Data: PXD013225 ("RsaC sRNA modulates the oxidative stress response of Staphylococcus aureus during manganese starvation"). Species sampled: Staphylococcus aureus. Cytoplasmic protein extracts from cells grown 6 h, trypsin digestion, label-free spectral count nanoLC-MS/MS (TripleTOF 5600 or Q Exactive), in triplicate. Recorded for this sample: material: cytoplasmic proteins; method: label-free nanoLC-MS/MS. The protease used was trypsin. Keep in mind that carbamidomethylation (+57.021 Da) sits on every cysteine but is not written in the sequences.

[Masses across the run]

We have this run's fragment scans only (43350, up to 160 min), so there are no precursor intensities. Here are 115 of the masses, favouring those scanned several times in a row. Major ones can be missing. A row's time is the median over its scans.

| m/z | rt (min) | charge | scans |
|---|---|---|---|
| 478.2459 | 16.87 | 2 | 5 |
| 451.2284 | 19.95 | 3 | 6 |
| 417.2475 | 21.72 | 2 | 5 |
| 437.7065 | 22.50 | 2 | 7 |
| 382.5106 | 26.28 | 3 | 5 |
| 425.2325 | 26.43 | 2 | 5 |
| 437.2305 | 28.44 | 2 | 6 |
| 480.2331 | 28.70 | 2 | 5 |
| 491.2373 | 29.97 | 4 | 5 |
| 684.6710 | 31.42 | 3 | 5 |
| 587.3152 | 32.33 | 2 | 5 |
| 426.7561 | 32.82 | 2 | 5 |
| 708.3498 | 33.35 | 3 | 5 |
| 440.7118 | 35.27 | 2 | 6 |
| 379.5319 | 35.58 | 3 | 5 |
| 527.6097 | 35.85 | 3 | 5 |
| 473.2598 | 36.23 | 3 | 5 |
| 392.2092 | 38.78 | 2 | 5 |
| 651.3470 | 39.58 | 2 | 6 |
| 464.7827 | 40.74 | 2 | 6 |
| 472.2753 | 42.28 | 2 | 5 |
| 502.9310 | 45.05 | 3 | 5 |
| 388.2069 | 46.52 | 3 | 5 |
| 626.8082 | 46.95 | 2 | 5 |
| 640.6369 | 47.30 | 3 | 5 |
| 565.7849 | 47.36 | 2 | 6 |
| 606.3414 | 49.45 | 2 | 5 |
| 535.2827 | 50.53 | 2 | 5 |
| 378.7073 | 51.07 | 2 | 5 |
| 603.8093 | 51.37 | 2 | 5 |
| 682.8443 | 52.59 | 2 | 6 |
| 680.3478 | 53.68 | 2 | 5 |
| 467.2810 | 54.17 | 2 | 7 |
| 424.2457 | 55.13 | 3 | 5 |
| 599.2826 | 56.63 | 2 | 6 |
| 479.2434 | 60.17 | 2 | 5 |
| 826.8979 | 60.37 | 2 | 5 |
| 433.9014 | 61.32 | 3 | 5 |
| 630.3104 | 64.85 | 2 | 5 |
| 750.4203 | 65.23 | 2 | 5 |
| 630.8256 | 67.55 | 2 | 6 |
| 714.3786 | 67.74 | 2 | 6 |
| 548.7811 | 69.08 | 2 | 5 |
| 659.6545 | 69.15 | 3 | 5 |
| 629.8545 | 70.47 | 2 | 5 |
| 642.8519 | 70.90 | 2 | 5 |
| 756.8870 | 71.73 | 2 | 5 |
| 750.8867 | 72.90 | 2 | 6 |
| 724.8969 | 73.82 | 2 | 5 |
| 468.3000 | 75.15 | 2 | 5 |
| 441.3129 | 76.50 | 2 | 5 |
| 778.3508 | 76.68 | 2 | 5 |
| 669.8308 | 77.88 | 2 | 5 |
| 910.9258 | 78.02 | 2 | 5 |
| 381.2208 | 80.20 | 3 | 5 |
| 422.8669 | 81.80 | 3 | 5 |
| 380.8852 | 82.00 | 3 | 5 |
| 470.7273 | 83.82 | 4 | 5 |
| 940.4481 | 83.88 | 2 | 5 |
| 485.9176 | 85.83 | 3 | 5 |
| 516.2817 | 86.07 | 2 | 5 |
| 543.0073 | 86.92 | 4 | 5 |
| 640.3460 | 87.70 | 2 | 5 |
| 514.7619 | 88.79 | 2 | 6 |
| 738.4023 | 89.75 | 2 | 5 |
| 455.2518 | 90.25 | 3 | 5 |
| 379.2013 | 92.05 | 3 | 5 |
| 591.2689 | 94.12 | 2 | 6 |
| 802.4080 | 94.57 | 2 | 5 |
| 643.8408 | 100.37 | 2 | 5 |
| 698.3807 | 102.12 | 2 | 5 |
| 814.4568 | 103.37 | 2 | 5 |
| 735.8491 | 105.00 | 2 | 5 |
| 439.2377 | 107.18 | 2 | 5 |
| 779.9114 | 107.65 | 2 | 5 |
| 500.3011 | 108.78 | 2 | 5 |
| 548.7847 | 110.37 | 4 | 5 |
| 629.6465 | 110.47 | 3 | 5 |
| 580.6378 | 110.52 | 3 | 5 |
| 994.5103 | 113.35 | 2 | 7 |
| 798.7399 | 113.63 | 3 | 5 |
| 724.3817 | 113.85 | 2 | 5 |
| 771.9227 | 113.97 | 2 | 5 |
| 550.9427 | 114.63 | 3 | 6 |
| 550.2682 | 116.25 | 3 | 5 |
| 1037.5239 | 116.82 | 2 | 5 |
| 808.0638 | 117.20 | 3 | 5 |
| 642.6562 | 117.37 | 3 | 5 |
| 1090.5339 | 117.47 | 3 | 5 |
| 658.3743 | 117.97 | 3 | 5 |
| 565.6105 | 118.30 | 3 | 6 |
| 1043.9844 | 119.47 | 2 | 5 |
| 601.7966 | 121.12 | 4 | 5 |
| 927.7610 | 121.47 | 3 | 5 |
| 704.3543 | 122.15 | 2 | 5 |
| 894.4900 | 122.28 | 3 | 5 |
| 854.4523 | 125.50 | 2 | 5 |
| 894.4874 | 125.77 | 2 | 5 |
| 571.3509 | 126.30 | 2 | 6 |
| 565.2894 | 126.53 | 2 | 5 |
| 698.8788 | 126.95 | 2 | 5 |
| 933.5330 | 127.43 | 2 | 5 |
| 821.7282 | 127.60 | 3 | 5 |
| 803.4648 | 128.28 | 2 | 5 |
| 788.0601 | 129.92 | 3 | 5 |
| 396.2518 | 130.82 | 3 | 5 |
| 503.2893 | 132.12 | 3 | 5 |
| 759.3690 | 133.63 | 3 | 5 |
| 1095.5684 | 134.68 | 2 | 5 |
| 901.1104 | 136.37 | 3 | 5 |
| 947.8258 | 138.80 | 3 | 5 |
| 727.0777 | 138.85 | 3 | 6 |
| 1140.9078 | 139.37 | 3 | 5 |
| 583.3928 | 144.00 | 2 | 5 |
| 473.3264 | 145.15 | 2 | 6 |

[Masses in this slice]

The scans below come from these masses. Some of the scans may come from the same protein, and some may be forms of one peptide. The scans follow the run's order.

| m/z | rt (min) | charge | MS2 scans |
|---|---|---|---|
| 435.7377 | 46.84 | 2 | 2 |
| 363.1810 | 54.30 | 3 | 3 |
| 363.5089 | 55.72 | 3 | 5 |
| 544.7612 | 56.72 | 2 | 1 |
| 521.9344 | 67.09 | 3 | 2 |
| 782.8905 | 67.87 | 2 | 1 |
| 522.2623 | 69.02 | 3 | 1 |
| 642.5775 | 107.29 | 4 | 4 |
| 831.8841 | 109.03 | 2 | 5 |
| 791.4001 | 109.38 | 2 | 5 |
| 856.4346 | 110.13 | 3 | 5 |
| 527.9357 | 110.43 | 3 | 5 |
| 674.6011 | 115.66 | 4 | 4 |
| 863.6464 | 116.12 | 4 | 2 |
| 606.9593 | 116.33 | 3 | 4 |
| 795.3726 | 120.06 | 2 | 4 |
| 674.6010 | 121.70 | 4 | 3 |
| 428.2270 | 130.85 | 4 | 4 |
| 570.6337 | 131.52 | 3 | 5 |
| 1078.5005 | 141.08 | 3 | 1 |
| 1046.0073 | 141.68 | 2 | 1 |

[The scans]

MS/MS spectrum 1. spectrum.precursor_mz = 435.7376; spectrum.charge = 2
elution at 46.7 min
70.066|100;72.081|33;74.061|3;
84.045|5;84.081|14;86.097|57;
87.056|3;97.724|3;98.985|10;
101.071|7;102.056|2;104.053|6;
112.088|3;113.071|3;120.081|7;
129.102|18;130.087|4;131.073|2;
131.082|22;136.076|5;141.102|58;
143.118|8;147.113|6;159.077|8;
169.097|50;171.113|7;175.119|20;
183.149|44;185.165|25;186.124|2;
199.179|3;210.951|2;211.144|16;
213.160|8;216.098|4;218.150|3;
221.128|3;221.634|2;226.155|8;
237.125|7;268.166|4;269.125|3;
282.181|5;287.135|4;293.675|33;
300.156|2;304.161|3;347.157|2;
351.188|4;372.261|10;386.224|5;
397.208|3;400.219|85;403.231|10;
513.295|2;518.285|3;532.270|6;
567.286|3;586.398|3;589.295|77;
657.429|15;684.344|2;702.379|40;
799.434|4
Annotated peaks:
| m/z | ion |
|---|---|
| 70.07 | imm(P) |
| 72.08 | imm(V) |
| 84.05 | imm(E-18) |
| 86.10 | imm(L/I) |
| 102.06 | imm(E) |
| 112.09 | imm(R-17) |
| 141.10 | a2 |
| 143.12 | int. LG-28 |
| 169.10 | b2 |
| 171.11 | int. LG |
| 175.12 | y1 |
| 183.15 | int. PL-28 |
| 211.14 | int. PL |
| 268.17 | int. PLG |
| 282.18 | b3 |
| 287.14 | y2-17 |
| 300.16 | int. LGE |
| 304.16 | y2 |
| 397.21 | int. PLGE |
| 400.22 | y7(2+) |
| 403.23 | y3 |
| 532.27 | y4 |
| 589.30 | y5 |
| 702.38 | y6 |
| 799.43 | y7 |
Matches: {"APLGEVER": "99%"}

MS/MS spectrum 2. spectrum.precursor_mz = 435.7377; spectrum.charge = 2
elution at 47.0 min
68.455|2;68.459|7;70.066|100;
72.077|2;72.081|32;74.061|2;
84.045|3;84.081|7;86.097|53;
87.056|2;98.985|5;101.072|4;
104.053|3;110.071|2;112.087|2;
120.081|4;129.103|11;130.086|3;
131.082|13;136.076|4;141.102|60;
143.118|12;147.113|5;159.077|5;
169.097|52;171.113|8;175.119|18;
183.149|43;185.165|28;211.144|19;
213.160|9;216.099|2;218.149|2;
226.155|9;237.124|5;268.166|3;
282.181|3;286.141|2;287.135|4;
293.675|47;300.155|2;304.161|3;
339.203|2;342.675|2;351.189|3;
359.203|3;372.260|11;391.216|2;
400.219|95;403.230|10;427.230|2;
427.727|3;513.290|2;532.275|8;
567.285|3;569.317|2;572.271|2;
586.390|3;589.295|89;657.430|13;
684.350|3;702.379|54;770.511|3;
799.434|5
The same precursor as scan 1 and at about the same time. The peaks in common include scan 1's y1, y2, y3, y4, y5, y6, y7 and y7(2+).
Annotated peaks:
| m/z | ion |
|---|---|
| 70.07 | imm(P) |
| 72.08 | imm(V) |
| 84.05 | imm(E-18) |
| 86.10 | imm(L/I) |
| 112.09 | imm(R-17) |
| 141.10 | a2 |
| 143.12 | int. LG-28 |
| 169.10 | b2 |
| 171.11 | int. LG |
| 175.12 | y1 |
| 183.15 | int. PL-28 |
| 211.14 | int. PL |
| 268.17 | int. PLG |
| 282.18 | b3 |
| 286.14 | int. GEV |
| 287.14 | y2-17 |
| 300.16 | int. LGE |
| 304.16 | y2 |
| 339.20 | b4 |
| 391.22 | y7-18(2+) |
| 400.22 | y7(2+) |
| 403.23 | y3 |
| 532.28 | y4 |
| 572.27 | y5-17 |
| 589.30 | y5 |
| 702.38 | y6 |
| 799.43 | y7 |
Matches: {"APLGEVER": "99%"}

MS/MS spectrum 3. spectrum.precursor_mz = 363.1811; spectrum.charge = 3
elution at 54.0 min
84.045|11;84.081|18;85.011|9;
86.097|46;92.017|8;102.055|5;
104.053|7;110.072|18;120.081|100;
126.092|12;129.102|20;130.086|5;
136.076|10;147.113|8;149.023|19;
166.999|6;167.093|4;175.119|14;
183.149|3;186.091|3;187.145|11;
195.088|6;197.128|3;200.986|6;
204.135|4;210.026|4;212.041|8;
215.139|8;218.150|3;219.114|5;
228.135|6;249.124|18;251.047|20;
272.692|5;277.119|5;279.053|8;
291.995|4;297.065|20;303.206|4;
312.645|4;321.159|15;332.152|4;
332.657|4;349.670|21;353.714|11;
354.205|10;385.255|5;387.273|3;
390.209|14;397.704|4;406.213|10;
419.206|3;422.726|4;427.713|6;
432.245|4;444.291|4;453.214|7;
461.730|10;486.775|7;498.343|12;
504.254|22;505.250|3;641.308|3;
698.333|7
Annotated peaks:
| m/z | ion |
|---|---|
| 84.05 | imm(E-18) |
| 86.10 | imm(L/I) |
| 102.06 | imm(E) |
| 110.07 | imm(H) |
| 120.08 | imm(F) |
| 167.09 | int. GH-28 |
| 175.12 | y1 |
| 195.09 | int. GH |
| 249.12 | a2 |
| 277.12 | b2 |
| 312.65 | y6-17(2+) |
| 321.16 | y6(2+) |
| 349.67 | b6(2+) |
| 390.21 | b3 |
| 397.70 | y8-17(2+) |
| 406.21 | y8(2+) |
| 461.73 | y9-18(2+) |
| 504.25 | y5 |
| 641.31 | y6 |
| 698.33 | b6 |
Matches: {"FELGHNGASR": "99%"}

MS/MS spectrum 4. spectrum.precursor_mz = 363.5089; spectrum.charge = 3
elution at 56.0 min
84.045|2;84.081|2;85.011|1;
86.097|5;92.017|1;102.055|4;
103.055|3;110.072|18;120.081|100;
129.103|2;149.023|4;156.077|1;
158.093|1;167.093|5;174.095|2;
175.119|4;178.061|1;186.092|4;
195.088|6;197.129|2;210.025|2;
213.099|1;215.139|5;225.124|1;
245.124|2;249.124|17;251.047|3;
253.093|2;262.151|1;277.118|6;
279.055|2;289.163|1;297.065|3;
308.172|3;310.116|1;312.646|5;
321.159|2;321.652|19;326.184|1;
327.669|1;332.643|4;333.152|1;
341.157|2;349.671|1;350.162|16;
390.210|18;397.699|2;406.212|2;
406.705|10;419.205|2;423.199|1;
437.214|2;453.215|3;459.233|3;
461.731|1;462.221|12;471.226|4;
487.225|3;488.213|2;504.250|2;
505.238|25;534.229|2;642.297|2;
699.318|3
Against scan 3, this peptide measures about 0.98 Da heavier. Shared peaks include scan 3's b2 and y1. Moved by the same mass, divided by the ion's charge: scan 3's b6 to 699.32, b6(2+) to 350.16, y5 to 505.24, y6 to 642.30, y6(2+) to 321.65.
Annotated peaks:
| m/z | ion |
|---|---|
| 84.05 | imm(E-18) |
| 86.10 | imm(L/I) |
| 102.06 | imm(E) |
| 110.07 | imm(H) |
| 120.08 | imm(F) |
| 158.09 | y1-17 |
| 167.09 | int. GH-28 |
| 175.12 | y1 |
| 195.09 | int. GH |
| 245.12 | y2-17 |
| 249.12 | a2 |
| 253.09 | int. HN[Deamidated] |
| 262.15 | y2 |
| 277.12 | b2 |
| 308.17 | int. LGH |
| 310.12 | int. GHN[Deamidated] |
| 312.65 | y6-18(2+) |
| 321.65 | y6(2+) |
| 341.16 | b6-18(2+) |
| 350.16 | b6(2+) |
| 397.70 | y8-18(2+) |
| 406.71 | y8(2+) |
| 423.20 | int. LGHN[Deamidated] |
| 437.21 | int. ELGH |
| 462.22 | y9-18(2+) |
| 471.23 | y9(2+) |
| 487.23 | y5-18 |
| 488.21 | y5-17 |
| 505.24 | y5 |
| 642.30 | y6 |
| 699.32 | b6 |
Matches: {"FELGHN[Deamidated]GASR": "99%"}

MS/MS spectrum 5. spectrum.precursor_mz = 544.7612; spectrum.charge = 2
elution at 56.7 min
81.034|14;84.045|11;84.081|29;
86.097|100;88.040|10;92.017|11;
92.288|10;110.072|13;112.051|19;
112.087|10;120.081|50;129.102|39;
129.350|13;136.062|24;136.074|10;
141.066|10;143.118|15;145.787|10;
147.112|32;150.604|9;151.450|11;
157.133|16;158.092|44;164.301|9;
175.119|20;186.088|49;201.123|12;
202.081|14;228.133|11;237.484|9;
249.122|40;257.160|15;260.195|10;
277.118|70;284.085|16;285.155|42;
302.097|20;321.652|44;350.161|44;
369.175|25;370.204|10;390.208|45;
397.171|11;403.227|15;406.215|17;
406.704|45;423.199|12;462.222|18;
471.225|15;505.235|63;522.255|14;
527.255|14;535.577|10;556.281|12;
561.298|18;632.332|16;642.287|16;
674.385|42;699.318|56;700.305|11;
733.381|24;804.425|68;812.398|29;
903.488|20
Same neutral mass as scan 4, at another charge. The peaks in common include scan 4's b6, b6(2+), y1, y5, y6, y6(2+), y8(2+) and y9(2+).
Annotated peaks:
| m/z | ion |
|---|---|
| 84.05 | imm(E-18) |
| 86.10 | imm(L/I) |
| 110.07 | imm(H) |
| 112.09 | imm(R-17) |
| 120.08 | imm(F) |
| 158.09 | y1-17 |
| 175.12 | y1 |
| 249.12 | a2 |
| 277.12 | b2 |
| 321.65 | y6(2+) |
| 350.16 | b6(2+) |
| 390.21 | b3 |
| 406.70 | y8(2+) |
| 423.20 | int. LGHN[Deamidated] |
| 462.22 | y9-18(2+) |
| 471.23 | y9(2+) |
| 505.24 | y5 |
| 642.29 | y6 |
| 699.32 | b6 |
| 812.40 | y8 |
Matches: {"FELGHN[Deamidated]GASR": "99%"}

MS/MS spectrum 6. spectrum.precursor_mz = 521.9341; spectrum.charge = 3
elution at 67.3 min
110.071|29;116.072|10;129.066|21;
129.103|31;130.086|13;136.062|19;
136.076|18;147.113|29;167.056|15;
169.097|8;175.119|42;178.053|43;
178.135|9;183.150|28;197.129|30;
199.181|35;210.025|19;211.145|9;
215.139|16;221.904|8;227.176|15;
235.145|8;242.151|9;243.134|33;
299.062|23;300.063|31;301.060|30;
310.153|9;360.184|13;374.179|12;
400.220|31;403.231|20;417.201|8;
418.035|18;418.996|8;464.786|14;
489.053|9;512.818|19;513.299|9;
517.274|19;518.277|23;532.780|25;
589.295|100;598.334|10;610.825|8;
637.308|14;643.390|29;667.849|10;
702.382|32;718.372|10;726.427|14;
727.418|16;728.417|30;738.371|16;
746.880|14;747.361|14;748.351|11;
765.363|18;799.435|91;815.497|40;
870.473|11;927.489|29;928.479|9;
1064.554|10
Compared with scan 2, the neutral mass is about 693.32 Da heavier. The peaks in common include scan 2's y1, y3, y5, y6, y7 and y7(2+).
Annotated peaks:
| m/z | ion |
|---|---|
| 110.07 | imm(H) |
| 129.07 | b2 |
| 169.10 | int. AP |
| 175.12 | y1 |
| 183.15 | int. PL-28 |
| 211.15 | int. PL |
| 310.15 | b7-18(2+) |
| 374.18 | b9-18(2+) |
| 400.22 | y7(2+) |
| 403.23 | y3 |
| 532.78 | y10(2+) |
| 589.30 | y5 |
| 610.83 | y12(2+) |
| 637.31 | b7 |
| 667.85 | y13(2+) |
| 702.38 | y6 |
| 718.37 | y14(2+) |
| 738.37 | y15-17(2+) |
| 746.88 | y15(2+) |
| 747.36 | b9-18 |
| 765.36 | b9 |
| 799.44 | y7 |
| 870.47 | y8 |
| 927.49 | y9 |
| 1064.55 | y10 |
Matches: {"AGTNGVHGAPLGEVER": "99%"}

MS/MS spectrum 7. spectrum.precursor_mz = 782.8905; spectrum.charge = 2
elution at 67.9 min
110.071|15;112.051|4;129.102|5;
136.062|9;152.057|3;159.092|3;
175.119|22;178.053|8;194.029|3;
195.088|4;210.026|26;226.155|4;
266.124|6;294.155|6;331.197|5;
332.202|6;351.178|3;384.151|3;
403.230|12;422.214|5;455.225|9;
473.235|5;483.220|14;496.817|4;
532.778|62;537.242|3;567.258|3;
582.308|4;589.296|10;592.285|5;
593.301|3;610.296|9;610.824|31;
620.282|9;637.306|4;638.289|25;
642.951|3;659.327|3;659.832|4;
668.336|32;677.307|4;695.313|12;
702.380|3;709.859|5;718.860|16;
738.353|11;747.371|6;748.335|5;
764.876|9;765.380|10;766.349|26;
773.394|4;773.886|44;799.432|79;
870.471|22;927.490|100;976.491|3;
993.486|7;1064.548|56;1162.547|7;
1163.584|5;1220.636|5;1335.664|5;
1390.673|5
Compared with scan 6, the neutral mass is about 0.99 Da heavier. The peaks in common include that scan's y5, y6, y7, y8, y9, y10, y10(2+) and y12(2+). Moved by the same mass, divided by the ion's charge: that scan's b7 to 638.29, b9 to 766.35, y13(2+) to 668.34, y14(2+) to 718.86, y15(2+) to 747.37.
Annotated peaks:
| m/z | ion |
|---|---|
| 110.07 | imm(H) |
| 175.12 | y1 |
| 195.09 | int. HG |
| 266.12 | int. HGA |
| 294.16 | int. GVH |
| 351.18 | int. GVHG |
| 384.15 | b5-18 |
| 403.23 | y3 |
| 483.22 | b6-18 |
| 532.78 | y10(2+) |
| 582.31 | y11(2+) |
| 589.30 | y5 |
| 610.30 | a7 |
| 610.82 | y12(2+) |
| 620.28 | b7-18 |
| 638.29 | b7 |
| 659.33 | y13-18(2+) |
| 659.83 | y13-18(2+) isotope |
| 668.34 | y13(2+) |
| 677.31 | b8-18 |
| 695.31 | b8 |
| 702.38 | y6 |
| 709.86 | y14-18(2+) |
| 718.86 | y14(2+) |
| 738.35 | a9 |
| 747.37 | y15(2+) |
| 748.34 | b9-18 |
| 766.35 | b9 |
| 773.89 | prec-18(2+) |
| 799.43 | y7 |
| 870.47 | y8 |
| 927.49 | y9 |
| 976.49 | b11 |
| 1064.55 | y10 |
| 1162.55 | b13 |
| 1220.64 | y12 |
| 1335.66 | y13 |
| 1390.67 | b15 |
Matches: {"AGTN[Deamidated]GVHGAPLGEVER": "99%"}

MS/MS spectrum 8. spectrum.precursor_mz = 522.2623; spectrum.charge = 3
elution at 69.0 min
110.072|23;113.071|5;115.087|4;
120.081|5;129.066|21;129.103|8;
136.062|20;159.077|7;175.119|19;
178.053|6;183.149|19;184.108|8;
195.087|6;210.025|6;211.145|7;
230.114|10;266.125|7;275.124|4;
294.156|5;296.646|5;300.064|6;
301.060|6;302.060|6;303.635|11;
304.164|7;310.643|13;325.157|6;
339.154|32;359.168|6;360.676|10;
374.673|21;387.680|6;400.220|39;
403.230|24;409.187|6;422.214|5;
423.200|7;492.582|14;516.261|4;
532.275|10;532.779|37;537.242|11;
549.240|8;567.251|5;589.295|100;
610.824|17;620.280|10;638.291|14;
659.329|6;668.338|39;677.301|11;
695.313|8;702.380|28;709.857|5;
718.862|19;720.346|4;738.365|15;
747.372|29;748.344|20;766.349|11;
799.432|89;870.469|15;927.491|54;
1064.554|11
The same neutral mass as scan 7, in a different charge state. Shared peaks include that scan's y8, y9, y10, y10(2+), y12(2+), y13(2+), y14(2+) and y15(2+).
Annotated peaks:
| m/z | ion |
|---|---|
| 110.07 | imm(H) |
| 129.07 | b2 |
| 159.08 | int. GT |
| 175.12 | y1 |
| 183.15 | int. PL-28 |
| 195.09 | int. HG |
| 211.15 | int. PL |
| 230.11 | b3 |
| 266.13 | int. HGA |
| 294.16 | int. GVH |
| 304.16 | y2 |
| 310.64 | b7-18(2+) |
| 339.15 | b8-18(2+) |
| 374.67 | b9-18(2+) |
| 400.22 | y7(2+) |
| 403.23 | y3 |
| 409.19 | int. N[Deamidated]GVH |
| 423.20 | b10-18(2+) |
| 516.26 | prec-18(3+) |
| 532.28 | y4 |
| 532.78 | y10(2+) |
| 589.30 | y5 |
| 610.82 | y12(2+) |
| 620.28 | b7-18 |
| 638.29 | b7 |
| 659.33 | y13-18(2+) |
| 668.34 | y13(2+) |
| 677.30 | b8-18 |
| 695.31 | b8 |
| 702.38 | y6 |
| 709.86 | y14-18(2+) |
| 718.86 | y14(2+) |
| 738.37 | y15-18(2+) |
| 747.37 | y15(2+) |
| 748.34 | b9-18 |
| 766.35 | b9 |
| 799.43 | y7 |
| 870.47 | y8 |
| 927.49 | y9 |
| 1064.55 | y10 |
Matches: {"AGTN[Deamidated]GVHGAPLGEVER": "99%"}

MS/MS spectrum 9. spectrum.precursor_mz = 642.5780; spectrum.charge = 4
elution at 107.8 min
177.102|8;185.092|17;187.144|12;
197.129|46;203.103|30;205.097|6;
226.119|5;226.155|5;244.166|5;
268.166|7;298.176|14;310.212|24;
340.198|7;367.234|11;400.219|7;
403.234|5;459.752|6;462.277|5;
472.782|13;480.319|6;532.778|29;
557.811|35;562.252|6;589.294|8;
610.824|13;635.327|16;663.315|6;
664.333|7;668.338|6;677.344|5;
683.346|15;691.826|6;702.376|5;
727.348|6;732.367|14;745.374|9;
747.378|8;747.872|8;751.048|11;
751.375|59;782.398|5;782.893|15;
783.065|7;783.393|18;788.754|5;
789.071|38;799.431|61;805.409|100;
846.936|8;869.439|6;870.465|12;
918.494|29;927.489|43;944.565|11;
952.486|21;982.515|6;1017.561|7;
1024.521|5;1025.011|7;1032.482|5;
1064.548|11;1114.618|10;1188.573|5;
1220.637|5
Relative to scan 7, the neutral mass is about 1002.52 Da heavier. Recurring here: scan 7's y8, y9, y10, y10(2+), y12, y12(2+), y13(2+) and y15(2+).
Annotated peaks:
| m/z | ion |
|---|---|
| 177.10 | int. GF-28 |
| 185.09 | b2-18 |
| 203.10 | b2 |
| 205.10 | int. GF |
| 226.12 | int. GAP |
| 268.17 | int. PLG |
| 298.18 | b3-18 |
| 340.20 | int. PNK |
| 400.22 | y7(2+) |
| 403.23 | y3 |
| 532.78 | y10(2+) |
| 589.29 | y5 |
| 610.82 | y12(2+) |
| 635.33 | y19(3+) |
| 664.33 | b7 |
| 668.34 | y13(2+) |
| 683.35 | y21(3+) |
| 702.38 | y6 |
| 732.37 | y22(3+) |
| 747.38 | y15(2+) |
| 751.38 | y23(3+) |
| 782.40 | y7-17 |
| 782.89 | y16(2+) |
| 783.39 | y16(2+) isotope |
| 789.07 | y24(3+) |
| 799.43 | y7 |
| 846.94 | y17(2+) |
| 870.47 | y8 |
| 927.49 | y9 |
| 952.49 | y19(2+) |
| 1024.52 | y21(2+) |
| 1064.55 | y10 |
| 1188.57 | b25-17(2+) |
| 1220.64 | y12 |
Matches: {"TTIGFGSPNKAGTN[Deamidated]GVHGAPLGEVER": "98%"}

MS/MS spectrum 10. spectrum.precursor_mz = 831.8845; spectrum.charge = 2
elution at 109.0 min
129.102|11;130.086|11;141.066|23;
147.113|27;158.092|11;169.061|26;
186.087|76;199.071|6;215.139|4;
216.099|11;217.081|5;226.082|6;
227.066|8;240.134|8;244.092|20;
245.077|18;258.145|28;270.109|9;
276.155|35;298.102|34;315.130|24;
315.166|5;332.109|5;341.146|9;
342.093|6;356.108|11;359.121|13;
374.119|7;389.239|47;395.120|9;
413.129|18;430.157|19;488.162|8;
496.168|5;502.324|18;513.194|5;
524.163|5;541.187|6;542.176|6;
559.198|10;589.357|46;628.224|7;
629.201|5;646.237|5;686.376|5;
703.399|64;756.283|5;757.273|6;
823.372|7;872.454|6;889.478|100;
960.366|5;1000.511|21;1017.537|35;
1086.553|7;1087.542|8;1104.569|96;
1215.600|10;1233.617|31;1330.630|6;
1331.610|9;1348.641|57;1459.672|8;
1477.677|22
Annotated peaks:
| m/z | ion |
|---|---|
| 129.10 | y1-18 |
| 130.09 | y1-17 |
| 147.11 | y1 |
| 158.09 | a2 |
| 169.06 | b2-17 |
| 186.09 | b2 |
| 199.07 | int. ES-18 |
| 216.10 | int. SQ |
| 217.08 | int. ES |
| 226.08 | int. NE-18 |
| 227.07 | int. ED-18 |
| 244.09 | int. NE |
| 245.08 | int. ED |
| 258.15 | y2-18 |
| 276.16 | y2 |
| 298.10 | b3-17 |
| 315.13 | b3 |
| 315.17 | int. NSL |
| 332.11 | int. DES |
| 356.11 | int. EDE-18 |
| 359.12 | int. NED |
| 374.12 | int. EDE |
| 389.24 | y3 |
| 413.13 | b4-17 |
| 430.16 | b4 |
| 488.16 | int. NEDE |
| 502.32 | y4 |
| 541.19 | b5-18 |
| 542.18 | b5-17 |
| 559.20 | b5 |
| 589.36 | y5 |
| 628.22 | b6-18 |
| 629.20 | b6-17 |
| 646.24 | b6 |
| 686.38 | y6-17 |
| 703.40 | y6 |
| 756.28 | b7-18 |
| 823.37 | prec-17(2+) |
| 872.45 | y7-17 |
| 889.48 | y7 |
| 960.37 | b8 |
| 1000.51 | y8-17 |
| 1017.54 | y8 |
| 1086.55 | y9-18 |
| 1087.54 | y9-17 |
| 1104.57 | y9 |
| 1215.60 | y10-18 |
| 1233.62 | y10 |
| 1330.63 | y11-18 |
| 1331.61 | y11-17 |
| 1348.64 | y11 |
| 1459.67 | y12-18 |
| 1477.68 | y12 |
Matches: {"ANEDESQWNSLLEK": "99%"}

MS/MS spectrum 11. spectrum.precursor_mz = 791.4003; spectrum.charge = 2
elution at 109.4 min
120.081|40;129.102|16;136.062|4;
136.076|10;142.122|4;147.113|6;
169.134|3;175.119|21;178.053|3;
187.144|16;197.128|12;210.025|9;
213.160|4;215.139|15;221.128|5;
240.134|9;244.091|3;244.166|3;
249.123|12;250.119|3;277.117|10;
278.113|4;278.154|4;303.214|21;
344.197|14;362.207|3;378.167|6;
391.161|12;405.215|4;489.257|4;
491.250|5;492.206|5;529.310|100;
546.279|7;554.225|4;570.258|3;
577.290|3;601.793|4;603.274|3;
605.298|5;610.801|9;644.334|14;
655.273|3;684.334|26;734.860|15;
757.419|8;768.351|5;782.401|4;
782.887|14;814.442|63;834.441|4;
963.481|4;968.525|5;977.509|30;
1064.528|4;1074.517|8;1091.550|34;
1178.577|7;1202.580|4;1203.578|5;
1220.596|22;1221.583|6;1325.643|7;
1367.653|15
Annotated peaks:
| m/z | ion |
|---|---|
| 120.08 | imm(F) |
| 136.08 | imm(Y) |
| 175.12 | y1 |
| 187.14 | a2 |
| 197.13 | b2-18 |
| 215.14 | b2 |
| 221.13 | int. TF-28 |
| 244.09 | int. EN |
| 249.12 | int. TF |
| 250.12 | int. NY-28 |
| 277.12 | int. FE |
| 278.11 | int. NY |
| 303.21 | y2 |
| 344.20 | b3-18 |
| 362.21 | b3 |
| 378.17 | int. TFE |
| 391.16 | int. FEN |
| 489.26 | y8(2+) |
| 491.25 | b4 |
| 492.21 | int. TFEN |
| 529.31 | y4 |
| 546.28 | y9(2+) |
| 554.23 | int. FENY |
| 601.79 | y10-18(2+) |
| 605.30 | b5 |
| 610.80 | y10(2+) |
| 644.33 | y5 |
| 684.33 | y11(2+) |
| 734.86 | y12(2+) |
| 757.42 | y6 |
| 768.35 | b6 |
| 782.40 | prec-18(2+) |
| 782.89 | prec-17(2+) |
| 814.44 | y7 |
| 977.51 | y8 |
| 1074.52 | y9-17 |
| 1091.55 | y9 |
| 1202.58 | y10-18 |
| 1203.58 | y10-17 |
| 1220.60 | y10 |
| 1367.65 | y11 |
Matches: {"LTFENYGLDPEKR": "99%"}

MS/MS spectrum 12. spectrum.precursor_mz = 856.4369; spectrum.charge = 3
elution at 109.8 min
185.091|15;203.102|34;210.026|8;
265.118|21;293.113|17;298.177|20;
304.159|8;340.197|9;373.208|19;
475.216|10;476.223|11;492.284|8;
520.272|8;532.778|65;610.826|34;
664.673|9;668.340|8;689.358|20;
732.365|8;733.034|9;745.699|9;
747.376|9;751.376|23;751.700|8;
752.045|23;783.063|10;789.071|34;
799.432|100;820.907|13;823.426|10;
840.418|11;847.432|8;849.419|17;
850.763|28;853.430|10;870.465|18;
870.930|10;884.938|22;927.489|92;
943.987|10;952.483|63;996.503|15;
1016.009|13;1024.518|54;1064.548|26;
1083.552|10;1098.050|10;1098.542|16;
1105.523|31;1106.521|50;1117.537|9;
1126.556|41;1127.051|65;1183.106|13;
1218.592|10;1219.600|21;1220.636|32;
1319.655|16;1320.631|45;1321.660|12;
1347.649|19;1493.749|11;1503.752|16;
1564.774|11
Same neutral mass as scan 9, at another charge, but 2 min later. The peaks in common include scan 9's y12, y12(2+), y13(2+), y15(2+), y19(2+), y21(2+), y23(3+) and y24(3+).
Annotated peaks:
| m/z | ion |
|---|---|
| 185.09 | b2-18 |
| 203.10 | b2 |
| 298.18 | b3-18 |
| 304.16 | y2 |
| 340.20 | int. PNK |
| 373.21 | b4 |
| 492.28 | a5 |
| 520.27 | b5 |
| 532.78 | y10(2+) |
| 610.83 | y12(2+) |
| 668.34 | y13(2+) |
| 747.38 | y15(2+) |
| 751.38 | y23(3+) |
| 789.07 | y24(3+) |
| 799.43 | y7 |
| 820.91 | b17(2+) |
| 840.42 | b18-18(2+) |
| 849.42 | b18(2+) |
| 850.76 | prec-17(3+) |
| 853.43 | y8-17 |
| 870.47 | y8 |
| 884.94 | b19(2+) |
| 927.49 | y9 |
| 943.99 | y19-17(2+) |
| 952.48 | y19(2+) |
| 1016.01 | y21-17(2+) |
| 1024.52 | y21(2+) |
| 1064.55 | y10 |
| 1098.05 | y22(2+) |
| 1098.54 | y22(2+) isotope |
| 1117.54 | y23-18(2+) |
| 1126.56 | y23(2+) |
| 1127.05 | y23(2+) isotope |
| 1183.11 | y24(2+) |
| 1220.64 | y12 |
| 1319.66 | a14 |
| 1347.65 | b14 |
| 1493.75 | y15 |
| 1503.75 | b16 |
| 1564.77 | y16 |
Matches: {"TTIGFGSPNKAGTN[Deamidated]GVHGAPLGEVER": "99%"}

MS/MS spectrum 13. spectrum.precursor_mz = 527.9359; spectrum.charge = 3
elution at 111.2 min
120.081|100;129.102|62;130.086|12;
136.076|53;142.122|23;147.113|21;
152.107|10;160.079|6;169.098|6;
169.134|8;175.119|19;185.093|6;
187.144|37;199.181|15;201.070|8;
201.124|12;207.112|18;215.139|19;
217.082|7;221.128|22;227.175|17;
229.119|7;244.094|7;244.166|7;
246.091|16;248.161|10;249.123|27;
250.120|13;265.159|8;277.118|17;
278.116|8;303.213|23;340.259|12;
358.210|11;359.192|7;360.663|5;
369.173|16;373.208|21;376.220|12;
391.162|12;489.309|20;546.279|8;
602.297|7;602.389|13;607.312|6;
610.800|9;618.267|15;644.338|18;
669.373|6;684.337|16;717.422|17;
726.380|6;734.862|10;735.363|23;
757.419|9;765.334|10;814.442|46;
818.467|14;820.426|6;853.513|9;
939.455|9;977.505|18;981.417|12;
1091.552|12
The same neutral mass as scan 11, in a different charge state, but 2 min later. Shared peaks include that scan's y6, y7, y8, y9, y9(2+), y10(2+), y11(2+) and y12(2+).
Annotated peaks:
| m/z | ion |
|---|---|
| 120.08 | imm(F) |
| 136.08 | imm(Y) |
| 175.12 | y1 |
| 187.14 | a2 |
| 215.14 | b2 |
| 265.16 | y4(2+) |
| 303.21 | y2 |
| 391.16 | int. FEN |
| 546.28 | y9(2+) |
| 610.80 | y10(2+) |
| 644.34 | y5 |
| 684.34 | y11(2+) |
| 734.86 | y12(2+) |
| 757.42 | y6 |
| 814.44 | y7 |
| 977.51 | y8 |
| 1091.55 | y9 |
Matches: {"LTFENYGLDPEKR": "99%"}
Probably co-isolated: MDRQSFTDLIQTK, 3+, precursor 528.27. Ions: y1 147.11, y2 248.16, y3 376.22, y5 602.39, b5 618.27, b6 765.33, y7 818.47, b8 981.42

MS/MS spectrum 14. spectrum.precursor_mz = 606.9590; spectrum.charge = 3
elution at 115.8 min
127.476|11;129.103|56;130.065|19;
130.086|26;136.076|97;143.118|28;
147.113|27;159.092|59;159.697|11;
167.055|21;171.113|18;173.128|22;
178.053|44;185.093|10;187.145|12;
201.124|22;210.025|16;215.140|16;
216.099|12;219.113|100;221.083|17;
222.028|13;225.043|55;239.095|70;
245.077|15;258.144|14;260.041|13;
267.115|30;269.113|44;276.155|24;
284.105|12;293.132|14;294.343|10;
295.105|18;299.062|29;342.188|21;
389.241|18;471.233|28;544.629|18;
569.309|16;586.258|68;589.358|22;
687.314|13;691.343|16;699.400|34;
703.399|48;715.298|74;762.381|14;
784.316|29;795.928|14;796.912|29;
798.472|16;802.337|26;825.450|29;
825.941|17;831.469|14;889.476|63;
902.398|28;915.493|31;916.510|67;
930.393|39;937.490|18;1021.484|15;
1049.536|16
Relative to scan 10, the neutral mass is about 156.10 Da heavier. Recurring here: scan 10's y1, y2, y3, y5, y6 and y7. Shifted by that mass: that scan's b2 to 342.19 (b3 here), b3 to 471.23 (b4 here), b4 to 586.26 (b5 here), b5 to 715.30 (b6 here), b6 to 802.34 (b7 here).
Annotated peaks:
| m/z | ion |
|---|---|
| 129.10 | y1-18 |
| 130.09 | y1-17 |
| 147.11 | y1 |
| 159.09 | imm(W) |
| 258.14 | y2-18 |
| 276.16 | y2 |
| 342.19 | b3 |
| 389.24 | y3 |
| 471.23 | b4 |
| 586.26 | b5 |
| 589.36 | y5 |
| 703.40 | y6 |
| 715.30 | b6 |
| 784.32 | b7-18 |
| 802.34 | b7 |
| 889.48 | y7 |
| 902.40 | a8 |
| 930.39 | b8 |
Matches: {"RANEDESQWNSLLEK": "99%"}

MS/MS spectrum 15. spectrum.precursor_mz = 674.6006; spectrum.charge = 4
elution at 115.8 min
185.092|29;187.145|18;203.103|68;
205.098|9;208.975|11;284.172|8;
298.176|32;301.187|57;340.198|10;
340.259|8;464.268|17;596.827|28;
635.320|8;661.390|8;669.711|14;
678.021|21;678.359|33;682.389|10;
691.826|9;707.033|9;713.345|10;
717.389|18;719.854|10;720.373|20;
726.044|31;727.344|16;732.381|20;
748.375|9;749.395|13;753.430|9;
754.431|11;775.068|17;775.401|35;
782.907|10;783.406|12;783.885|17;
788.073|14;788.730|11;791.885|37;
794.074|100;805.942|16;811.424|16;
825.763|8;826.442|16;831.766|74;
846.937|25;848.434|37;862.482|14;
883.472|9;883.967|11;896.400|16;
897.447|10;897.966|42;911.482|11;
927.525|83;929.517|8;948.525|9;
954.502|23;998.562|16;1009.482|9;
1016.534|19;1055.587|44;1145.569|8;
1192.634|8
Compared with scan 12, the neutral mass is about 128.08 Da heavier. The peaks in common include that scan's b2. Moved by the same mass, divided by the ion's charge: scan 12's y7 to 927.53 (y8 here), y8 to 998.56 (y9 here), y9 to 1055.59 (y10 here), y10 to 1192.63 (y11 here), y10(2+) to 596.83 (y11(2+) here).
Annotated peaks:
| m/z | ion |
|---|---|
| 185.09 | b2-18 |
| 203.10 | b2 |
| 205.10 | int. GF |
| 298.18 | b3-18 |
| 340.20 | int. PNK |
| 464.27 | y8(2+) |
| 596.83 | y11(2+) |
| 678.02 | y20(3+) |
| 678.36 | y20(3+) isotope |
| 707.03 | y21(3+) |
| 717.39 | y6 |
| 726.04 | y22(3+) |
| 732.38 | y14(2+) |
| 775.07 | y23(3+) |
| 775.40 | y23(3+) isotope |
| 782.91 | y15(2+) |
| 783.41 | y15(2+) isotope |
| 794.07 | y24(3+) |
| 811.42 | y16(2+) |
| 831.77 | y25(3+) |
| 846.94 | y17(2+) |
| 927.53 | y8 |
| 998.56 | y9 |
| 1016.53 | y20(2+) |
| 1055.59 | y10 |
| 1192.63 | y11 |
Matches: {"TTIGFGSPNKAGTN[Deamidated]GVHGAPLGEVERK": "95%"}

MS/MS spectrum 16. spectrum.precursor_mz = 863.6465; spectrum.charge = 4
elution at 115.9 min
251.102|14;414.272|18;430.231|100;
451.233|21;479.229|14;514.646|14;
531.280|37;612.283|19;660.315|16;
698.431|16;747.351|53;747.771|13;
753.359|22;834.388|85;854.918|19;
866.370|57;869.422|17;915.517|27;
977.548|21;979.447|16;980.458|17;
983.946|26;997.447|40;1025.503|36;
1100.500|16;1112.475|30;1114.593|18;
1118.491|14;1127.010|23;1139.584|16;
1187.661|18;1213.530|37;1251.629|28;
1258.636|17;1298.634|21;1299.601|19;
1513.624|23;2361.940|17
Annotated peaks:
| m/z | ion |
|---|---|
| 251.10 | int. YS |
| 430.23 | y4 |
| 479.23 | int. PSFF |
| 531.28 | y5 |
| 660.32 | y6 |
| 747.35 | y7 |
| 834.39 | y8 |
| 979.45 | y9-18 |
| 980.46 | y9-18 isotope |
| 997.45 | y9 |
| 1100.50 | y21(2+) |
| 1112.48 | y10 |
| 1127.01 | y22-18(2+) |
| 1213.53 | y11 |
| 1299.60 | b26-18(2+) |
| 1513.62 | y14 |
Matches: {"TVPSFFGGSADLAGSNKSNVNDATDYSSETPEGK selected as M+2": "85%"}

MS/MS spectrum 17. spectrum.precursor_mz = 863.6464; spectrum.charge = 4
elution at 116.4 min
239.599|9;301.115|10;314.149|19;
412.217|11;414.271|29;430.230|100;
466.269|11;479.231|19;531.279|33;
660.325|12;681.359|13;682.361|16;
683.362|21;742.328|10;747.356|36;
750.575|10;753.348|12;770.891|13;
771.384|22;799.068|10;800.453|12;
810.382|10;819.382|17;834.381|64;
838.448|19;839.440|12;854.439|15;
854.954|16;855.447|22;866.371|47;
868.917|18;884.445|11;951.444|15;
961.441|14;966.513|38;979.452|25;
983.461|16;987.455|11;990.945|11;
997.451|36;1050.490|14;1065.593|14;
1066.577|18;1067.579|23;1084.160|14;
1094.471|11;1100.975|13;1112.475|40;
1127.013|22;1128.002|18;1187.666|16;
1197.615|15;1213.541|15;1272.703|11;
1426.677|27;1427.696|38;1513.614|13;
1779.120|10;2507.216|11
Annotated peaks:
| m/z | ion |
|---|---|
| 301.12 | int. NDA |
| 412.22 | y4-18 |
| 430.23 | y4 |
| 479.23 | int. PSFF |
| 531.28 | y5 |
| 660.33 | y6 |
| 747.36 | y7 |
| 810.38 | b17-18(2+) |
| 819.38 | b17(2+) |
| 834.38 | y8 |
| 951.44 | b10 |
| 979.45 | y9-18 |
| 997.45 | y9 |
| 1084.16 | y32(3+) |
| 1094.47 | y10-18 |
| 1100.98 | y21(2+) |
| 1112.48 | y10 |
| 1128.00 | y22-17(2+) |
| 1213.54 | y11 |
| 1513.61 | y14 |
Matches: {"TVPSFFGGSADLAGSN[Deamidated]KSNVNDATDYSSETPEGK selected as M+1": "30%", "TVPSFFGGSADLAGSNKSN[Deamidated]VNDATDYSSETPEGK selected as M+1": "25%", "TVPSFFGGSADLAGSNKSNVNDATDYSSETPEGK selected as M+2": "20%", "TVPSFFGGSADLAGSNKSNVN[Deamidated]DATDYSSETPEGK selected as M+1": "10%"}
Either deamidation, or the instrument picked a heavier isotope.

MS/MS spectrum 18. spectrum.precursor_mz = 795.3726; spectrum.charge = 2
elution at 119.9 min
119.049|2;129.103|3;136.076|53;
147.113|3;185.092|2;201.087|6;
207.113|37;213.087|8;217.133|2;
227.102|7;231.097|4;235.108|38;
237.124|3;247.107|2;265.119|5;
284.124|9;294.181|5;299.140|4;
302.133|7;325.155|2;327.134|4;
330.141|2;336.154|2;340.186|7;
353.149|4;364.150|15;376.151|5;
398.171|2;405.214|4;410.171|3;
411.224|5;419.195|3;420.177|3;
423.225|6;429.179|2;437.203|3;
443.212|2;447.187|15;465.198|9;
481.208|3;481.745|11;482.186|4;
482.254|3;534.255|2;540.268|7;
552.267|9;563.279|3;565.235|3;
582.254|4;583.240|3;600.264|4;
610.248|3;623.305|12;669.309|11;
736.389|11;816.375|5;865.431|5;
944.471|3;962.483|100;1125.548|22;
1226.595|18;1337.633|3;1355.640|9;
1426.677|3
Annotated peaks:
| m/z | ion |
|---|---|
| 129.10 | y1-18 |
| 136.08 | imm(Y) |
| 147.11 | y1 |
| 201.09 | int. AE |
| 207.11 | a2 |
| 213.09 | int. ET-18 |
| 227.10 | int. PE |
| 231.10 | int. ET |
| 235.11 | b2 |
| 237.12 | int. TY-28 |
| 247.11 | int. TY-18 |
| 265.12 | int. TY |
| 284.12 | int. AET-18 |
| 294.18 | y2 |
| 302.13 | int. AET |
| 336.15 | a3 |
| 340.19 | int. PEL |
| 364.15 | b3 |
| 405.21 | y3-18 |
| 411.22 | int. PELA |
| 423.23 | y3 |
| 437.20 | a4 |
| 443.21 | int. ELAE |
| 447.19 | b4-18 |
| 465.20 | b4 |
| 481.75 | y8(2+) |
| 534.26 | y4-18 |
| 540.27 | int. PELAE |
| 552.27 | y4 |
| 563.28 | y9(2+) |
| 610.25 | b5-18 |
| 623.31 | y5 |
| 669.31 | int. PELAEE |
| 736.39 | y6 |
| 865.43 | y7 |
| 944.47 | y8-18 |
| 962.48 | y8 |
| 1125.55 | y9 |
| 1226.60 | y10 |
| 1337.63 | y11-18 |
| 1355.64 | y11 |
| 1426.68 | y12 |
Matches: {"YAETYPELAEEFK": "99%"}

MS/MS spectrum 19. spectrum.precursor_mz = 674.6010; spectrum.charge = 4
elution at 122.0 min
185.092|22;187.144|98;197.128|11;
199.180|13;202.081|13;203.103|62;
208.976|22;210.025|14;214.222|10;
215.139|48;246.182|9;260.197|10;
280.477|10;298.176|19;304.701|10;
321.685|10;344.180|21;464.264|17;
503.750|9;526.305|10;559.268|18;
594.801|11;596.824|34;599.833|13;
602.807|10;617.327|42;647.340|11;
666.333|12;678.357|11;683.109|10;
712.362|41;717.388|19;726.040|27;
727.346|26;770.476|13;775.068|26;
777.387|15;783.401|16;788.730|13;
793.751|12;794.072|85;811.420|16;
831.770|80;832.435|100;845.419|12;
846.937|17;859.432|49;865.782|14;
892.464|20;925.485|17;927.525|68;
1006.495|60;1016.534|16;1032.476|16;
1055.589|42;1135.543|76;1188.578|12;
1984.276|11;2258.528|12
The same precursor as scan 15, but 6 min later. Recurring here: that scan's y11(2+), y16(2+), y17(2+), y20(2+), y22(3+), y23(3+), y24(3+) and y25(3+).
Annotated peaks:
| m/z | ion |
|---|---|
| 185.09 | b2-18 |
| 203.10 | b2 |
| 298.18 | b3-18 |
| 321.69 | y5-18(2+) |
| 464.26 | y8(2+) |
| 596.82 | y11(2+) |
| 717.39 | y6 |
| 726.04 | y22(3+) |
| 775.07 | y23(3+) |
| 794.07 | y24(3+) |
| 811.42 | y16(2+) |
| 831.77 | y25(3+) |
| 846.94 | y17(2+) |
| 927.53 | y8 |
| 1016.53 | y20(2+) |
| 1055.59 | y10 |
| 1188.58 | b25-17(2+) |
Matches: {"TTIGFGSPNKAGTN[Deamidated]GVHGAPLGEVERK": "80%"}

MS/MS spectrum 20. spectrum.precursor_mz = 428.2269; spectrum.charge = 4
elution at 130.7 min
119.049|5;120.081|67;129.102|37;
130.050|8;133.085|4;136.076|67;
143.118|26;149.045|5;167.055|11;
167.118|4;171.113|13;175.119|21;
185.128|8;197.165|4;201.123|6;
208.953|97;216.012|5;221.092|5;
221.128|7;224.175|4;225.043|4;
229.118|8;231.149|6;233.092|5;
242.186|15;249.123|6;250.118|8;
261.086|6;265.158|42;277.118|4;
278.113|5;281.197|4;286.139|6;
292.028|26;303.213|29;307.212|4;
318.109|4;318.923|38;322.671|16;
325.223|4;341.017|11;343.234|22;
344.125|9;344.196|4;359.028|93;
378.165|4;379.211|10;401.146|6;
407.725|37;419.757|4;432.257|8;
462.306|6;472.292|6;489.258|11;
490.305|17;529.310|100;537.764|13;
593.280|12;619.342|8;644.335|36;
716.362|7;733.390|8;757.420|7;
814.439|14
Against scan 11, the neutral mass is about 128.09 Da heavier. Shared peaks include that scan's y1, y2, y4, y5, y6, y7 and y8(2+). Shifted by that mass: that scan's b2 to 343.23 (b3 here), b3 to 490.31 (b4 here), b4 to 619.34 (b5 here), b5 to 733.39 (b6 here).
Annotated peaks:
| m/z | ion |
|---|---|
| 120.08 | imm(F) |
| 136.08 | imm(Y) |
| 143.12 | int. GL-28 |
| 171.11 | int. GL |
| 175.12 | y1 |
| 201.12 | int. LD-28 |
| 221.09 | int. YG |
| 221.13 | int. TF-28 |
| 224.18 | b2-18 |
| 229.12 | int. LD |
| 242.19 | b2 |
| 249.12 | int. TF |
| 250.12 | int. NY-28 |
| 265.16 | y4(2+) |
| 277.12 | int. FE |
| 278.11 | int. NY |
| 286.14 | int. GLD |
| 303.21 | y2 |
| 322.67 | y5(2+) |
| 325.22 | b3-18 |
| 343.23 | b3 |
| 378.17 | int. TFE |
| 379.21 | y6(2+) |
| 407.73 | y7(2+) |
| 432.26 | y3 |
| 462.31 | a4 |
| 472.29 | b4-18 |
| 489.26 | y8(2+) |
| 490.31 | b4 |
| 529.31 | y4 |
| 537.76 | y9-17(2+) |
| 619.34 | b5 |
| 644.34 | y5 |
| 716.36 | b6-17 |
| 733.39 | b6 |
| 757.42 | y6 |
| 814.44 | y7 |
Matches: {"KLTFENYGLDPEKR": "99%"}

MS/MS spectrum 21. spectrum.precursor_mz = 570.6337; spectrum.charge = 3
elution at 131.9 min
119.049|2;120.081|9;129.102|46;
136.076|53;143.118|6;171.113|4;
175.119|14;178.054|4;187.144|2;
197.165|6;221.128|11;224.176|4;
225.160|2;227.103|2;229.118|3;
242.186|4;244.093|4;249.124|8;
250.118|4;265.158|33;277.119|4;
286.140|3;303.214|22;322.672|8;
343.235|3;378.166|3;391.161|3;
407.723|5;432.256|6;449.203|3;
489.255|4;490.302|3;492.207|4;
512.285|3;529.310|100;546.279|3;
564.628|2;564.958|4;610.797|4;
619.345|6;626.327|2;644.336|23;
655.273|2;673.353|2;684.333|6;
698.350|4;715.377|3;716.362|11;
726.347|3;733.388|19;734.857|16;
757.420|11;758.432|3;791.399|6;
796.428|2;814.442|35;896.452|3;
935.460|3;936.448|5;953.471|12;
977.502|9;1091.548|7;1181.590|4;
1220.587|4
Same neutral mass as scan 20, in a different charge state. Recurring here: that scan's y4, y4(2+), y5, y5(2+), y6, y7, y7(2+) and y8(2+).
Annotated peaks:
| m/z | ion |
|---|---|
| 120.08 | imm(F) |
| 136.08 | imm(Y) |
| 143.12 | int. GL-28 |
| 171.11 | int. GL |
| 175.12 | y1 |
| 221.13 | int. TF-28 |
| 224.18 | b2-18 |
| 225.16 | b2-17 |
| 227.10 | int. PE |
| 229.12 | int. LD |
| 242.19 | b2 |
| 244.09 | int. EN |
| 249.12 | int. TF |
| 265.16 | y4(2+) |
| 277.12 | int. FE |
| 286.14 | int. GLD |
| 303.21 | y2 |
| 322.67 | y5(2+) |
| 343.24 | b3 |
| 378.17 | int. TFE |
| 391.16 | int. FEN |
| 407.72 | y7(2+) |
| 432.26 | y3 |
| 449.20 | int. YGLD |
| 489.26 | y8(2+) |
| 490.30 | b4 |
| 492.21 | int. TFEN |
| 512.29 | y4-17 |
| 529.31 | y4 |
| 546.28 | y9(2+) |
| 564.63 | prec-18(3+) |
| 564.96 | prec-17(3+) |
| 610.80 | y10(2+) |
| 619.35 | b5 |
| 626.33 | y5-18 |
| 644.34 | y5 |
| 684.33 | y11(2+) |
| 715.38 | b6-18 |
| 716.36 | b6-17 |
| 726.35 | y12-17(2+) |
| 733.39 | b6 |
| 734.86 | y12(2+) |
| 757.42 | y6 |
| 791.40 | y13(2+) |
| 796.43 | y7-18 |
| 814.44 | y7 |
| 896.45 | b7 |
| 935.46 | b8-18 |
| 936.45 | b8-17 |
| 953.47 | b8 |
| 977.50 | y8 |
| 1091.55 | y9 |
| 1181.59 | b10 |
| 1220.59 | y10 |
Matches: {"KLTFENYGLDPEKR": "99%"}

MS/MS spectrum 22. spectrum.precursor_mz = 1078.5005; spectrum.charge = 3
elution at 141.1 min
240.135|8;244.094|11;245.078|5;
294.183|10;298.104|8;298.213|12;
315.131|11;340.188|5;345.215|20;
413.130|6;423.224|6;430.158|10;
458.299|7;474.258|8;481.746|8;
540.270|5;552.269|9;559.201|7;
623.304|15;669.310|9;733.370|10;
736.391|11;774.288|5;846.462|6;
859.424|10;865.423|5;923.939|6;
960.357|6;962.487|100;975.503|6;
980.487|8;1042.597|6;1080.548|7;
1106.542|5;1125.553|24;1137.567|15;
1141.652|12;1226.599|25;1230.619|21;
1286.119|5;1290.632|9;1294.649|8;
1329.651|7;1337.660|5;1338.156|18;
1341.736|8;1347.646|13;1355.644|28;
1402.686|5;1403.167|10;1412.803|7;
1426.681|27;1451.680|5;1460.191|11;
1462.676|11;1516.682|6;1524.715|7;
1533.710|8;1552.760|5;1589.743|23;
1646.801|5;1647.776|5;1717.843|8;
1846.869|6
Relative to scan 10, the neutral mass is about 1570.73 Da heavier. Shared peaks include that scan's b3, b4 and b5. Moved by the same mass: scan 10's y1 to 1717.84 (y14 here), y2 to 1846.87 (y15 here).
Annotated peaks:
| m/z | ion |
|---|---|
| 244.09 | int. NE |
| 245.08 | int. ED |
| 294.18 | y2 |
| 298.10 | b3-17 |
| 315.13 | b3 |
| 340.19 | int. PEL |
| 413.13 | b4-17 |
| 423.22 | y3 |
| 430.16 | b4 |
| 481.75 | y8(2+) |
| 540.27 | int. PELAE |
| 552.27 | y4 |
| 559.20 | b5 |
| 623.30 | y5 |
| 669.31 | int. PELAEE |
| 736.39 | y6 |
| 774.29 | b7 |
| 859.42 | y14(2+) |
| 923.94 | y15(2+) |
| 962.49 | y8 |
| 980.49 | y16(2+) |
| 1080.55 | y18(2+) |
| 1125.55 | y9 |
| 1137.57 | y19(2+) |
| 1226.60 | y10 |
| 1230.62 | y20(2+) |
| 1286.12 | y21-17(2+) |
| 1294.65 | y21(2+) |
| 1329.65 | y22-17(2+) |
| 1338.16 | y22(2+) |
| 1355.64 | y11 |
| 1402.69 | y23(2+) |
| 1426.68 | y12 |
| 1451.68 | y24-17(2+) |
| 1460.19 | y24(2+) |
| 1524.72 | y25(2+) |
| 1589.74 | y13 |
| 1717.84 | y14 |
| 1846.87 | y15 |
Matches: {"ANEDESQWNSLLEKYAETYPELAEEFK": "99%"}
Probably co-isolated: AIILPNNKNILMASEQAASIVDAEAVVIPTK, 3+, precursor 1078.60. Ions: b3 298.21, y3 345.22, y4 458.30, y11 1141.65, y14 1412.80

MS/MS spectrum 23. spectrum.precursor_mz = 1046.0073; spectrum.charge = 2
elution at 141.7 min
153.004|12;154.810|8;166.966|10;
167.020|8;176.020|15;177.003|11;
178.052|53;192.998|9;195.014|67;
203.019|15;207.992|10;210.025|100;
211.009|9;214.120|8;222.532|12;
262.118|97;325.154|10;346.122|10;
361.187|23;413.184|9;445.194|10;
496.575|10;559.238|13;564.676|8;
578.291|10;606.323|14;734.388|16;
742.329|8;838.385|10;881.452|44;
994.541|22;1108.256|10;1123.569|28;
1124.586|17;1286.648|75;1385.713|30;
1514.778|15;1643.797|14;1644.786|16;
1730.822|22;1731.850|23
Annotated peaks:
| m/z | ion |
|---|---|
| 214.12 | int. NV |
| 262.12 | b2 |
| 346.12 | int. SEE |
| 361.19 | b3 |
| 445.19 | int. VSEE |
| 606.32 | y5 |
| 734.39 | y6 |
| 881.45 | y7 |
| 994.54 | y8 |
| 1123.57 | y9 |
| 1286.65 | y10 |
| 1385.71 | y11 |
| 1514.78 | y12 |
| 1643.80 | y13 |
| 1730.82 | y14 |
Matches: {"FNVSEEVYEIFQNTMLK": "99%"}

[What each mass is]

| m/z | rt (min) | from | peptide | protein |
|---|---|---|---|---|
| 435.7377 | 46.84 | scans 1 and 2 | APLGEVER | tkt |
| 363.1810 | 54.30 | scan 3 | FELGHNGASR | tkt |
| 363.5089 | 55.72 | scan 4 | FELGHN[Deamidated]GASR | tkt |
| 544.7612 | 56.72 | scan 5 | FELGHN[Deamidated]GASR | tkt |
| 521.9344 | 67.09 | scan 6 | AGTNGVHGAPLGEVER | tkt |
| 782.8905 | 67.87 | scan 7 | AGTN[Deamidated]GVHGAPLGEVER | tkt |
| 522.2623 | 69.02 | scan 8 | AGTN[Deamidated]GVHGAPLGEVER | tkt |
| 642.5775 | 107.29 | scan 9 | TTIGFGSPNKAGTN[Deamidated]GVHGAPLGEVER | tkt |
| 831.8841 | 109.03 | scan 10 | ANEDESQWNSLLEK | tkt |
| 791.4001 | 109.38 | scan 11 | LTFENYGLDPEKR | tkt |
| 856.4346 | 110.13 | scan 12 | TTIGFGSPNKAGTN[Deamidated]GVHGAPLGEVER | tkt |
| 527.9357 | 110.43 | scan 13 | LTFENYGLDPEKR | tkt |
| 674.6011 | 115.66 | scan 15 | TTIGFGSPNKAGTN[Deamidated]GVHGAPLGEVERK | tkt |
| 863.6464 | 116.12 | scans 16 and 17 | TVPSFFGGSADLAGSNKSNVNDATDYSSETPEGK selected as M+2 | tkt |
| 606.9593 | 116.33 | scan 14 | RANEDESQWNSLLEK | tkt |
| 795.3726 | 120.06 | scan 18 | YAETYPELAEEFK | tkt |
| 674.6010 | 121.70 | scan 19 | TTIGFGSPNKAGTN[Deamidated]GVHGAPLGEVERK (uncertain) | tkt, if the peptide is right |
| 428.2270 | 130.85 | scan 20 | KLTFENYGLDPEKR | tkt |
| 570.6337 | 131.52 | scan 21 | KLTFENYGLDPEKR | tkt |
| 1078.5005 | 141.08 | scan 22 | ANEDESQWNSLLEKYAETYPELAEEFK | tkt |
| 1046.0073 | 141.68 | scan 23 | FNVSEEVYEIFQNTMLK | tkt |

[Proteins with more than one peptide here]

- Scans 1, 2, 3, 4, 5, 6, 7, 8, 9, 10, 11, 12, 13, 14, 15, 16, 17, 18, 20, 21, 22 and 23: 13 peptides of Transketolase (tkt, P66962). These scans cover residues 245-329, 347-356 and 369-402 of its 662 residues. Scan 19 may belong here too.